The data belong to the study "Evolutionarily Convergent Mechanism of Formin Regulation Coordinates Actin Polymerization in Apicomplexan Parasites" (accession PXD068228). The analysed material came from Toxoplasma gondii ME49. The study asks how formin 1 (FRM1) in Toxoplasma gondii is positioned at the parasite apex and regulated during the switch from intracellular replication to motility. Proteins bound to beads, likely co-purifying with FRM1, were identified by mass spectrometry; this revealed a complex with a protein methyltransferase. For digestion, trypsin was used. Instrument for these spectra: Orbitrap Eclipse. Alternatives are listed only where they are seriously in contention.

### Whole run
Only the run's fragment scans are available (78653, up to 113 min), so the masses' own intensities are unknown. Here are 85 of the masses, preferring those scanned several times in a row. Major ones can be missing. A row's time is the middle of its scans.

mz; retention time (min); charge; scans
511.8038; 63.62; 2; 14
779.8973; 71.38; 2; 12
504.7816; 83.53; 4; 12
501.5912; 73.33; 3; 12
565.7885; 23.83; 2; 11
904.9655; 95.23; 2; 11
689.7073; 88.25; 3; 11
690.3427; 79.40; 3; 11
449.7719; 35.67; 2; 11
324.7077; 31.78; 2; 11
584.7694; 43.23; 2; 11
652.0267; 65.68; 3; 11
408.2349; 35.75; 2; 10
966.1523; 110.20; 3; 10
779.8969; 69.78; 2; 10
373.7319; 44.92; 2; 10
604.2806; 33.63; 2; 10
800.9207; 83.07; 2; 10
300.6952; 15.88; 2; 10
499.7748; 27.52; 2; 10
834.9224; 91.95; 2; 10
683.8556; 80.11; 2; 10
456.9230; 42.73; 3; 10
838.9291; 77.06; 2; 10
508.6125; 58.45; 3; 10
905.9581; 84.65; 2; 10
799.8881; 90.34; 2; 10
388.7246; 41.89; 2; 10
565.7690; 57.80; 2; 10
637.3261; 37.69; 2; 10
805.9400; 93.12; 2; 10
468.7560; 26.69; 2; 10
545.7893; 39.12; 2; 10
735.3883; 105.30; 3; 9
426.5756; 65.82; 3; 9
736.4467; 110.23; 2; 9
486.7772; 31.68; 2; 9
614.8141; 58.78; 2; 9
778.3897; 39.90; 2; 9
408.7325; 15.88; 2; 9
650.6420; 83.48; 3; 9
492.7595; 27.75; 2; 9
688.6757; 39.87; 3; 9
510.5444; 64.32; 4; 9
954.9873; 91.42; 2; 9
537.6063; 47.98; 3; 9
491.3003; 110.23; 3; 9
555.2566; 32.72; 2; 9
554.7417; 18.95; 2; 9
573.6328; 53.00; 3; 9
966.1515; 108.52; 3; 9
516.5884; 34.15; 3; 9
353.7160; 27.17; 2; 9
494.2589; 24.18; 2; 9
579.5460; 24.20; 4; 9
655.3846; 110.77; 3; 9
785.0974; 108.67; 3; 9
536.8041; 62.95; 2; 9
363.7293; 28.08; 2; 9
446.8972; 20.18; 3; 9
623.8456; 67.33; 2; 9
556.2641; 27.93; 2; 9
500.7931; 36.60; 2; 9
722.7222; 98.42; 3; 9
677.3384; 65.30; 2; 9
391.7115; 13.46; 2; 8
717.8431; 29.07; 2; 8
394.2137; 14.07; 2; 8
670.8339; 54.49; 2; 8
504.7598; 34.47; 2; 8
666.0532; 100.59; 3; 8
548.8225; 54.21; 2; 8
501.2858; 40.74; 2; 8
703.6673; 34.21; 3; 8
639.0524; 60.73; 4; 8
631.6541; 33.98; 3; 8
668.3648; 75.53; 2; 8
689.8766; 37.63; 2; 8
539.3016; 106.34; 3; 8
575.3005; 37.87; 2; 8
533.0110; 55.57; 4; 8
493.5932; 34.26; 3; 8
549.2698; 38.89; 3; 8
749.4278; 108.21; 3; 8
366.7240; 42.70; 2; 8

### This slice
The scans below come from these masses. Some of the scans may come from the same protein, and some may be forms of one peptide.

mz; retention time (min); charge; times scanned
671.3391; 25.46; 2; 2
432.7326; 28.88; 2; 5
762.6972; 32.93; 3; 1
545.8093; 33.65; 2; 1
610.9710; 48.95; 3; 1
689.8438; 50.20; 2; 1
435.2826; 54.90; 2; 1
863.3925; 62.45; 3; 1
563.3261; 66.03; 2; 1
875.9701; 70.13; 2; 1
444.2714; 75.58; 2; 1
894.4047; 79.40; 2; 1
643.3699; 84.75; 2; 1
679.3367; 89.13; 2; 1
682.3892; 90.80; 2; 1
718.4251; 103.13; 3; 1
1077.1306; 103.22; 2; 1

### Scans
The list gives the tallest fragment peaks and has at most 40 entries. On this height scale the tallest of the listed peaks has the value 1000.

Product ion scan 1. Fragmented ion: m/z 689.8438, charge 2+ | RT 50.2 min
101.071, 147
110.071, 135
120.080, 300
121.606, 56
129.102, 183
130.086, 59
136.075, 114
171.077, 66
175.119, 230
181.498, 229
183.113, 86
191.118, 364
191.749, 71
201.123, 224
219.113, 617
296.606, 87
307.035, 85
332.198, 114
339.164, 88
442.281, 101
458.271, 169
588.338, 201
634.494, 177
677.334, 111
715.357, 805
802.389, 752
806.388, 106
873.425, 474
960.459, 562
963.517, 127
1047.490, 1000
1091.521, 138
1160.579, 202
Leading candidate: AFLSSASPC[Carbamidomethyl]PSVR
Conf.: very high, 99%
Source protein: SAC3/GANP/THP3 conserved domain-containing protein (TGME49_211700, A0A125YXH3)
Interpreted peaks:
120.080	immonium F
175.119	y(1)
183.113	internal LS-18
191.118	a(2)
201.123	internal LS
219.113	b(2)
332.198	b(3)
458.271	y(4)
715.357	y(6)
802.389	y(7)
873.425	y(8)
960.459	y(9)
1047.490	y(10)
1160.579	y(11)

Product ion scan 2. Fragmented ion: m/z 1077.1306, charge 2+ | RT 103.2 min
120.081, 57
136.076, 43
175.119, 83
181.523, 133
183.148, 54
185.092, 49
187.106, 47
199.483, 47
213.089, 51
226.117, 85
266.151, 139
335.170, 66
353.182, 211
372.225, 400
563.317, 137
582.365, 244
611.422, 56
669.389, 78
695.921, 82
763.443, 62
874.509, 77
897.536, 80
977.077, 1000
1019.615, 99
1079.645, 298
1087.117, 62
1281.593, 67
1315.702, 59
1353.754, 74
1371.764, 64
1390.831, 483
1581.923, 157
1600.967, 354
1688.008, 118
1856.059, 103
Leading candidate: ISPPASPLPLTPSLLSPLPQK
Conf.: very high, 99%
Source protein: SAC3/GANP/THP3 conserved domain-containing protein (TGME49_211700, A0A125YXH3)
Interpreted peaks:
185.092	internal SP
226.117	internal PQ
266.151	internal PPA
353.182	internal SPPA
372.225	y(3)
563.317	internal PPASPL
582.365	y(5)
669.389	y(6)
695.921	y(13)^2
763.443	b(8)
977.077	y(19)^2
1079.645	y(10)
1353.754	b(14)-18
1371.764	b(14)
1390.831	y(13)
1600.967	y(15)
1688.008	y(16)
1856.059	y(18)

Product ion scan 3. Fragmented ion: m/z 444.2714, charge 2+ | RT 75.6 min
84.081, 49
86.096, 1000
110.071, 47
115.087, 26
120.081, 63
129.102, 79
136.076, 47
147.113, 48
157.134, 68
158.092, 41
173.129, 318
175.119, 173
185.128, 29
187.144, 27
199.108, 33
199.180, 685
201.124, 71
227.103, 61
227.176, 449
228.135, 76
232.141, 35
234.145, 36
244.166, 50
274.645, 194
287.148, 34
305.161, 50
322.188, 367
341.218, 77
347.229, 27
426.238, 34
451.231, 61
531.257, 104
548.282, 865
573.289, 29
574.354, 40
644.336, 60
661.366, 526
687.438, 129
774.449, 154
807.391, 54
Leading candidate: LLLPEFR
Conf.: very high, 99%
Source protein: SAC3/GANP/THP3 conserved domain-containing protein (TGME49_211700, A0A125YXH3)
Interpreted peaks:
86.096	immonium L/I
120.081	immonium F
158.092	y(1)-17
175.119	y(1)
199.108	internal PE-28
199.180	a(2)
227.103	internal PE
227.176	b(2)
274.645	y(4)^2
305.161	y(2)-17
322.188	y(2)
451.231	y(3)
531.257	y(4)-17
548.282	y(4)
644.336	y(5)-17
661.366	y(5)
774.449	y(6)

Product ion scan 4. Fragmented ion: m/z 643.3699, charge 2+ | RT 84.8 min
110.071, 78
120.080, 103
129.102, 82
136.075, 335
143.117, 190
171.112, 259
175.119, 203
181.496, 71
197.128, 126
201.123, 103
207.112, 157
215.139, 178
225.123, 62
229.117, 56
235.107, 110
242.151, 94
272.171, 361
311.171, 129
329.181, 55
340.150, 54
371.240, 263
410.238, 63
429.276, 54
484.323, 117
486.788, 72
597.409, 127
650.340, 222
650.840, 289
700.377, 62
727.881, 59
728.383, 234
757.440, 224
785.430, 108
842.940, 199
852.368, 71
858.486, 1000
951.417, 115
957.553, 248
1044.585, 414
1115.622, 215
Leading candidate: GLASVTC[Carbamidomethyl]LLVPR
Conf.: very high, 99%
Source protein: SAC3/GANP/THP3 conserved domain-containing protein (TGME49_211700, A0A125YXH3)
Interpreted peaks:
143.117	a(2)
171.112	b(2)
175.119	y(1)
197.128	internal VP
201.123	internal VT
242.151	b(3)
272.171	y(2)
311.171	b(4)-18
329.181	b(4)
371.240	y(3)
410.238	b(5)-18
484.323	y(4)
597.409	y(5)
757.440	y(6)
858.486	y(7)
957.553	y(8)
1044.585	y(9)
1115.622	y(10)

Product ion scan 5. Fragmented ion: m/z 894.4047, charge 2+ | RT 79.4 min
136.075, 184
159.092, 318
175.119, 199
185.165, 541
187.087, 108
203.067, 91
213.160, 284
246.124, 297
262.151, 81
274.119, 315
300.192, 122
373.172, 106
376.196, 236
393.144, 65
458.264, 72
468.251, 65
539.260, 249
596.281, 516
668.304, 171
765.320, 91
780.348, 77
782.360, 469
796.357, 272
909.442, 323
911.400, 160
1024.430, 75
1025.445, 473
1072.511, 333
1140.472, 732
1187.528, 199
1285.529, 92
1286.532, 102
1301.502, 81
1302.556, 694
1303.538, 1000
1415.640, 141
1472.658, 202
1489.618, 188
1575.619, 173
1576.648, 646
Leading candidate: SDLGLDDYLQENYSR
Conf.: very high, 99%
Source protein: SAC3/GANP/THP3 conserved domain-containing protein (TGME49_211700, A0A125YXH3)
Interpreted peaks:
136.075	immonium Y
175.119	y(1)
203.067	b(2)
262.151	y(2)
373.172	b(4)
539.260	y(4)
668.304	y(5)
796.357	y(6)
909.442	y(7)
1072.511	y(8)
1187.528	y(9)
1285.529	y(10)-17
1286.532	y(10)-17 iso1
1302.556	y(10)
1415.640	y(11)
1472.658	y(12)
Apparently also in the isolation window: LVSWYDNEWGYSNR (2+), giving b(2) 213.160, b(3) 300.192, y(3) 376.196, y(5) 596.281, y(6) 782.360, y(7) 911.400, y(8) 1025.445, y(9) 1140.472, y(10) 1303.538, y(11) 1489.618, y(12) 1576.648

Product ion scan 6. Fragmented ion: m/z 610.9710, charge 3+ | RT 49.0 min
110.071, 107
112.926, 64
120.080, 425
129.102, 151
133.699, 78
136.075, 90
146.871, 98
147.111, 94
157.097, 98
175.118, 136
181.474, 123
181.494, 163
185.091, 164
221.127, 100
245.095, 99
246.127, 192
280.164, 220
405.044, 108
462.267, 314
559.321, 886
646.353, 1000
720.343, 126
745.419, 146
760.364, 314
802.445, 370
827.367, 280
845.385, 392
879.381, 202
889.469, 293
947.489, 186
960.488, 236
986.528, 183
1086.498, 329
Leading candidate: FTDGHSLSPSGVSPSLSR
Conf.: high, 90%
Source protein: SAC3/GANP/THP3 conserved domain-containing protein (TGME49_211700, A0A125YXH3)
Interpreted peaks:
110.071	immonium H
120.080	immonium F
129.102	internal GV-28
157.097	internal GV
175.118	y(1)
185.091	internal SP
221.127	a(2)
280.164	y(5)^2
462.267	y(4)
559.321	y(5)
646.353	y(6)
745.419	y(7)
802.445	y(8)
827.367	b(8)-18
845.385	b(8)
889.469	y(9)
986.528	y(10)
1086.498	b(11)

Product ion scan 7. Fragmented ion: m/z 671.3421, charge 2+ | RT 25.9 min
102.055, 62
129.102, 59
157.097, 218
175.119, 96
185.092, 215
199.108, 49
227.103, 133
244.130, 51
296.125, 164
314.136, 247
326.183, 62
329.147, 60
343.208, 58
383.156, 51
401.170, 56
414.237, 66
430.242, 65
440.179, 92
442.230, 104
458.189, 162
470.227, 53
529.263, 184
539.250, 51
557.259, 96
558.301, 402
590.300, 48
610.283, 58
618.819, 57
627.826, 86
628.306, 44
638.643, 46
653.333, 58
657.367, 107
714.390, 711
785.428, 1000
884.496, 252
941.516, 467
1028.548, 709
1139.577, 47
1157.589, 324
Leading candidate: SPESGVAGVGASPAR
Conf.: very high, 99%
Source protein: SAC3/GANP/THP3 conserved domain-containing protein (TGME49_211700, A0A125YXH3)
Interpreted peaks:
102.055	immonium E
157.097	a(2)
175.119	y(1)
185.092	b(2)
199.108	internal PE-28
227.103	internal PE
244.130	internal SGV
296.125	b(3)-18
314.136	b(3)
326.183	y(3)-17
343.208	y(3)
383.156	b(4)-18
401.170	b(4)
430.242	y(4)
440.179	b(5)-18
458.189	b(5)
470.227	internal PESGV
529.263	a(6)
539.250	b(6)-18
557.259	b(6)
558.301	y(6)
610.283	b(7)-18
618.819	y(14)-18^2
627.826	y(14)^2
657.367	y(7)
714.390	y(8)
785.428	y(9)
884.496	y(10)
941.516	y(11)
1028.548	y(12)
1139.577	y(13)-18
1157.589	y(13)

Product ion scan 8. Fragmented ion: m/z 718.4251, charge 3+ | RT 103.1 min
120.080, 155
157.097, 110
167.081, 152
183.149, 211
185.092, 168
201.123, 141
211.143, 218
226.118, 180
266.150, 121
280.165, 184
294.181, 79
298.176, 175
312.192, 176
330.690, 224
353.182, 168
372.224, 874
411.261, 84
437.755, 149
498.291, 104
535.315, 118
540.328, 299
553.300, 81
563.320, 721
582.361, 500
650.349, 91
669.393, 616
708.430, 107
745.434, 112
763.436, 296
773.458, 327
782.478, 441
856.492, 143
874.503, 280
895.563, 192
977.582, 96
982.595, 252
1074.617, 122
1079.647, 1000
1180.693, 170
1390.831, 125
Same neutral mass as scan 2, in a different charge state and at about the same time. The peaks in common include scan 2's b(8), y(3), y(5), y(6), y(10) and y(13).
Leading candidate: ISPPASPLPLTPSLLSPLPQK
Conf.: very high, 99%
Source protein: SAC3/GANP/THP3 conserved domain-containing protein (TGME49_211700, A0A125YXH3)
Interpreted peaks:
157.097	internal SP-28
167.081	internal SP-18
183.149	internal PL-28
185.092	internal SP
201.123	b(2)
211.143	internal PL
226.118	internal PQ
266.150	internal PPA
280.165	b(3)-18
294.181	internal PLT-18
298.176	b(3)
312.192	internal PLT
353.182	internal SPPA
372.224	y(3)
411.261	internal PSLL
498.291	internal PSLLS
540.328	y(10)^2
553.300	b(6)
563.320	internal PPASPL
582.361	y(5)
650.349	b(7)
669.393	y(6)
763.436	b(8)
782.478	y(7)
895.563	y(8)
982.595	y(9)
1074.617	b(11)
1079.647	y(10)
1180.693	y(11)
1390.831	y(13)

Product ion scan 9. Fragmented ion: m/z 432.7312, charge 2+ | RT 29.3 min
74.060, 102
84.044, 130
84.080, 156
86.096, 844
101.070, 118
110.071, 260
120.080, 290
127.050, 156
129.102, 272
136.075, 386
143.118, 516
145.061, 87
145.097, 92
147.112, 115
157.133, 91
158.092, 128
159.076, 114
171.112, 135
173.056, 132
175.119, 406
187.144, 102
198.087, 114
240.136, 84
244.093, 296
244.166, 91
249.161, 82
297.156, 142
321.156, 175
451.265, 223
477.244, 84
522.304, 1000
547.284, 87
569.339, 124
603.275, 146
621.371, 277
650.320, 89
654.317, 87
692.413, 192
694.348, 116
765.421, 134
Leading candidate: GDAVALYR
Conf.: very high, 99%
Source protein: SAC3/GANP/THP3 conserved domain-containing protein (TGME49_211700, A0A125YXH3)
Interpreted peaks:
86.096	immonium L/I
136.075	immonium Y
143.118	internal AV-28
145.061	a(2)
158.092	y(1)-17
171.112	internal AV
173.056	b(2)
175.119	y(1)
244.093	b(3)
321.156	y(2)-17
451.265	y(3)
522.304	y(4)
621.371	y(5)
692.413	y(6)

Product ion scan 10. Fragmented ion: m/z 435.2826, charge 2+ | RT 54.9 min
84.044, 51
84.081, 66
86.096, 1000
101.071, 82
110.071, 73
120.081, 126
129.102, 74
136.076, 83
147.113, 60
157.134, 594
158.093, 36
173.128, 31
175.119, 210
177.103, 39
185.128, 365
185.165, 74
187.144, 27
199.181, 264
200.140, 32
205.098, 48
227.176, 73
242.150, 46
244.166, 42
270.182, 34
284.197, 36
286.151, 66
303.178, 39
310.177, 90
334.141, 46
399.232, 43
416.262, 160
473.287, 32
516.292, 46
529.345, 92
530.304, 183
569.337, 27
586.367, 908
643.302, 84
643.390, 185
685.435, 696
Leading candidate: ALVGILQR
Conf.: very high, 99%
Source protein: SAC3/GANP/THP3 conserved domain-containing protein (TGME49_211700, A0A125YXH3)
Interpreted peaks:
84.044	immonium Q-17
86.096	immonium L/I
101.071	immonium Q
157.134	a(2)
158.093	y(1)-17
175.119	y(1)
185.128	b(2)
199.181	internal IL-28
227.176	internal IL
242.150	internal LQ
270.182	internal LVG
284.197	b(3)
286.151	y(2)-17
303.178	y(2)
399.232	y(3)-17
416.262	y(3)
529.345	y(4)
569.337	y(5)-17
586.367	y(5)
685.435	y(6)

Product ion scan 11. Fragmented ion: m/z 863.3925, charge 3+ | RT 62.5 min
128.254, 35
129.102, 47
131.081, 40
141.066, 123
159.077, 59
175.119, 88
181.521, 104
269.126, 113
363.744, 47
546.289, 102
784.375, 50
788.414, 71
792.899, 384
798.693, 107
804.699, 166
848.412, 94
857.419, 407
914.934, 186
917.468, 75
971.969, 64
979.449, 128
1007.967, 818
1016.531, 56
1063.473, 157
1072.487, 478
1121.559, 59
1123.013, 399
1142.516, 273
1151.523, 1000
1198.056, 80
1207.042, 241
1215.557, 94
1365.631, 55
Leading candidate: GTQGTEGEDEPARDEVELEELER
Conf.: very high, 99%
Source protein: SAC3/GANP/THP3 conserved domain-containing protein (TGME49_211700, A0A125YXH3)
Interpreted peaks:
131.081	a(2)
141.066	b(2)-18
159.077	b(2)
175.119	y(1)
269.126	b(3)-18
546.289	y(4)
788.414	y(6)
792.899	y(13)^2
848.412	y(14)-18^2
857.419	y(14)^2
914.934	y(15)^2
917.468	y(7)
979.449	y(16)^2
1007.967	y(17)^2
1016.531	y(8)
1063.473	y(18)-18^2
1072.487	y(18)^2
1123.013	y(19)^2
1142.516	y(20)-18^2
1151.523	y(20)^2
1207.042	y(21)-17^2
1215.557	y(21)^2

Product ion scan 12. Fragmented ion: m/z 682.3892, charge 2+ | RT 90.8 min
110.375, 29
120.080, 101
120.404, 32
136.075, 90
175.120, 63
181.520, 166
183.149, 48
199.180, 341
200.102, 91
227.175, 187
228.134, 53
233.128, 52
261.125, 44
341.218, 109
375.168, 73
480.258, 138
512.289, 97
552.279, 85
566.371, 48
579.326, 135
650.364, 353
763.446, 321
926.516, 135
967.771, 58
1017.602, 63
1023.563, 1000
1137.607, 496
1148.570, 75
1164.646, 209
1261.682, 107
Leading candidate: IINPYLAVASFR
Conf.: very high, 99%
Source protein: SAC3/GANP/THP3 conserved domain-containing protein (TGME49_211700, A0A125YXH3)
Interpreted peaks:
120.080	immonium F
136.075	immonium Y
175.120	y(1)
199.180	a(2)
227.175	b(2)
228.134	internal IN
233.128	internal PY-28
261.125	internal PY
341.218	b(3)
375.168	internal NPY
480.258	y(4)
512.289	y(9)^2
579.326	y(5)
650.364	y(6)
763.446	y(7)
926.516	y(8)
1023.563	y(9)
1137.607	y(10)

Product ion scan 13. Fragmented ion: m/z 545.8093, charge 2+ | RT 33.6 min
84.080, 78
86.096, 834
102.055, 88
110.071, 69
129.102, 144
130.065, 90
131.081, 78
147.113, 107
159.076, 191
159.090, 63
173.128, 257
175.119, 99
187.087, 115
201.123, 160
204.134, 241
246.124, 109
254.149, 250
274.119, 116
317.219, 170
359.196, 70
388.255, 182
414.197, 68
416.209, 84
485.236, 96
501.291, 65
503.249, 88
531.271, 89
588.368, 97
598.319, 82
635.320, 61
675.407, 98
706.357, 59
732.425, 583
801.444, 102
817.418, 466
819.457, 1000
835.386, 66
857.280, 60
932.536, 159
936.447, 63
Leading candidate: ASLSGSTVAIGK
Conf.: very high, 99%
Source protein: SAC3/GANP/THP3 conserved domain-containing protein (TGME49_211700, A0A125YXH3)
Interpreted peaks:
84.080	immonium K-17
86.096	immonium L/I
129.102	y(1)-18
131.081	a(2)
147.113	y(1)
159.076	b(2)
173.128	internal SL-28
201.123	internal SL
204.134	y(2)
254.149	b(3)-18
317.219	y(3)
359.196	b(4)
388.255	y(4)
416.209	b(5)
485.236	b(6)-18
501.291	y(11)-18^2
503.249	b(6)
588.368	y(6)
675.407	y(7)
732.425	y(8)
801.444	y(9)-18
819.457	y(9)
932.536	y(10)

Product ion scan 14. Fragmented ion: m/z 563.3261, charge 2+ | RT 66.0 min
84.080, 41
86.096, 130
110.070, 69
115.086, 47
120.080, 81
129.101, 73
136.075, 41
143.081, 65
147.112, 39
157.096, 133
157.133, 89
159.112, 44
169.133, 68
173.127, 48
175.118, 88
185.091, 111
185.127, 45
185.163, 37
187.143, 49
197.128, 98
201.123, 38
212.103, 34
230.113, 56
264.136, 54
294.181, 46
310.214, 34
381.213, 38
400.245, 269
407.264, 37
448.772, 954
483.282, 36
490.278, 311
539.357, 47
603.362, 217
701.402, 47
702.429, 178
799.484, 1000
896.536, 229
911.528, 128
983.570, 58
Leading candidate: AASPPVLPAFR
Conf.: very high, 99%
Source protein: SAC3/GANP/THP3 conserved domain-containing protein (TGME49_211700, A0A125YXH3)
Interpreted peaks:
86.096	immonium L/I
115.086	a(2)
120.080	immonium F
143.081	b(2)
157.096	internal SP-28
169.133	internal PV-28
175.118	y(1)
185.091	internal SP
197.128	internal PV
212.103	b(3)-18
230.113	b(3)
294.181	internal PPV
310.214	internal PVL
381.213	internal SPPV
400.245	y(7)^2
407.264	internal PPVL
448.772	y(8)^2
483.282	y(9)-18^2
490.278	y(4)
603.362	y(5)
702.429	y(6)
799.484	y(7)
896.536	y(8)
983.570	y(9)

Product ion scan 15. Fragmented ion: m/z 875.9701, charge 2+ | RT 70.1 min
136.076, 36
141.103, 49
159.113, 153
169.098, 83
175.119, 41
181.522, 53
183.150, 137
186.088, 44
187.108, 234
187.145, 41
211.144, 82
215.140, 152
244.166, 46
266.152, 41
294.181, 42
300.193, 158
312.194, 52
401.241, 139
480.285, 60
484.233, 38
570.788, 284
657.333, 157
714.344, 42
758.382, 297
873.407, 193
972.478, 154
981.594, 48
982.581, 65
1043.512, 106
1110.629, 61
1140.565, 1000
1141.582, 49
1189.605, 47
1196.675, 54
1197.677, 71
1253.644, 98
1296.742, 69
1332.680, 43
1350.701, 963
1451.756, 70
Leading candidate: SVLTPLPAVDTPQGAER
Conf.: very high, 99%
Source protein: SAC3/GANP/THP3 conserved domain-containing protein (TGME49_211700, A0A125YXH3)
Interpreted peaks:
159.113	a(2)
169.098	b(2)-18
175.119	y(1)
183.150	internal PL-28
186.088	internal QG
187.108	b(2)
187.145	internal LT-28
211.144	internal PL
215.140	internal LT
294.181	internal LTP-18
300.193	b(3)
312.194	internal LTP
401.241	b(4)
480.285	b(5)-18
570.788	y(11)^2
657.333	y(6)
758.382	y(7)
873.407	y(8)
972.478	y(9)
1043.512	y(10)
1140.565	y(11)
1253.644	y(12)
1332.680	y(13)-18
1350.701	y(13)
1451.756	y(14)

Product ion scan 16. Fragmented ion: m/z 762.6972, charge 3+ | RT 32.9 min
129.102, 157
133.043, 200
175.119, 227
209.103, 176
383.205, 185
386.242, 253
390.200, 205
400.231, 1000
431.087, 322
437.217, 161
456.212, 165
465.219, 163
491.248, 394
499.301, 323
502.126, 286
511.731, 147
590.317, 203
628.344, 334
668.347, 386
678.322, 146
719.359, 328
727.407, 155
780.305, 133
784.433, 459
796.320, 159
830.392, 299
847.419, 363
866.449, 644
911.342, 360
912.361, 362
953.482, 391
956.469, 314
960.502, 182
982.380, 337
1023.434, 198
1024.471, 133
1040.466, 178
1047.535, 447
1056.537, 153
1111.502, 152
Leading candidate: QSIHQTC[Carbamidomethyl]GQAQSLQEVTNEK
Conf.: high, 90%
Source protein: SAC3/GANP/THP3 conserved domain-containing protein (TGME49_211700, A0A125YXH3)
Interpreted peaks:
129.102	y(1)-18
133.043	immonium C(cam)
390.200	y(3)
491.248	y(4)
511.731	b(9)-18^2
590.317	y(5)
678.322	b(6)-17
719.359	y(6)
830.392	y(7)-17
847.419	y(7)
960.502	y(8)
1023.434	b(9)-17
1040.466	b(9)
1047.535	y(9)
1111.502	b(10)

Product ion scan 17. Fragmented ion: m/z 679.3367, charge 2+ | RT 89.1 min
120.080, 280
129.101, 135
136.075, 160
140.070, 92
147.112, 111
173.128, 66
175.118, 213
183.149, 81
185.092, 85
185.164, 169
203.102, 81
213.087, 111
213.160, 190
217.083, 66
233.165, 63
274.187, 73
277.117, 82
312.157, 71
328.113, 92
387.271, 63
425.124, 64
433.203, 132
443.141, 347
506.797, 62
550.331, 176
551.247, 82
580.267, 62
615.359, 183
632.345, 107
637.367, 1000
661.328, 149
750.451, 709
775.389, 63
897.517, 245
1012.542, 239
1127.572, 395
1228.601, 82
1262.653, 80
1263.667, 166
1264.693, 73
Leading candidate: ETDDFISYIVR
Conf.: very high, 99%
Source protein: SAC3/GANP/THP3 conserved domain-containing protein (TGME49_211700, A0A125YXH3)
Interpreted peaks:
120.080	immonium F
136.075	immonium Y
175.118	y(1)
185.164	internal IV-28
203.102	a(2)
213.087	b(2)-18
213.160	internal IV
217.083	internal TD
274.187	y(2)
328.113	b(3)-18
387.271	y(3)
443.141	b(4)-18
550.331	y(4)
637.367	y(5)
750.451	y(6)
897.517	y(7)
1012.542	y(8)
1127.572	y(9)

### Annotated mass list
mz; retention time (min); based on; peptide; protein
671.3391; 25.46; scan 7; SPESGVAGVGASPAR; SAC3/GANP/THP3 conserved domain-containing protein (A0A125YXH3)
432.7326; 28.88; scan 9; GDAVALYR; SAC3/GANP/THP3 conserved domain-containing protein (A0A125YXH3)
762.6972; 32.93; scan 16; QSIHQTC[Carbamidomethyl]GQAQSLQEVTNEK; SAC3/GANP/THP3 conserved domain-containing protein (A0A125YXH3)
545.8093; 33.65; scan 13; ASLSGSTVAIGK; SAC3/GANP/THP3 conserved domain-containing protein (A0A125YXH3)
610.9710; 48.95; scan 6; FTDGHSLSPSGVSPSLSR; SAC3/GANP/THP3 conserved domain-containing protein (A0A125YXH3)
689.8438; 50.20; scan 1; AFLSSASPC[Carbamidomethyl]PSVR; SAC3/GANP/THP3 conserved domain-containing protein (A0A125YXH3)
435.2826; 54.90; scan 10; ALVGILQR; SAC3/GANP/THP3 conserved domain-containing protein (A0A125YXH3)
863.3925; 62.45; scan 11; GTQGTEGEDEPARDEVELEELER; SAC3/GANP/THP3 conserved domain-containing protein (A0A125YXH3)
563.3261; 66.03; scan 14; AASPPVLPAFR; SAC3/GANP/THP3 conserved domain-containing protein (A0A125YXH3)
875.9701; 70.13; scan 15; SVLTPLPAVDTPQGAER; SAC3/GANP/THP3 conserved domain-containing protein (A0A125YXH3)
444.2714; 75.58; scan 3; LLLPEFR; SAC3/GANP/THP3 conserved domain-containing protein (A0A125YXH3)
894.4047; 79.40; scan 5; SDLGLDDYLQENYSR; SAC3/GANP/THP3 conserved domain-containing protein (A0A125YXH3)
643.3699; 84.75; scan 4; GLASVTC[Carbamidomethyl]LLVPR; SAC3/GANP/THP3 conserved domain-containing protein (A0A125YXH3)
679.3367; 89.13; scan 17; ETDDFISYIVR; SAC3/GANP/THP3 conserved domain-containing protein (A0A125YXH3)
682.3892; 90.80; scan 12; IINPYLAVASFR; SAC3/GANP/THP3 conserved domain-containing protein (A0A125YXH3)
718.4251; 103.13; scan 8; ISPPASPLPLTPSLLSPLPQK; SAC3/GANP/THP3 conserved domain-containing protein (A0A125YXH3)
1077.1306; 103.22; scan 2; ISPPASPLPLTPSLLSPLPQK; SAC3/GANP/THP3 conserved domain-containing protein (A0A125YXH3)

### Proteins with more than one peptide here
- Scans 1, 2, 3, 4, 5, 6, 7, 8, 9, 10, 11, 12, 13, 14, 15, 16 and 17: 16 peptides of SAC3/GANP/THP3 conserved domain-containing protein (TGME49_211700, A0A125YXH3). These scans cover residues 305-316, 522-529, 927-947, 965-979, 1154-1170, 1177-1188, 1207-1229, 1454-1460, 1798-1815, 1941-1964, 2222-2244, 2332-2343, 2445-2464 and 2507-2517 of its 2520 residues.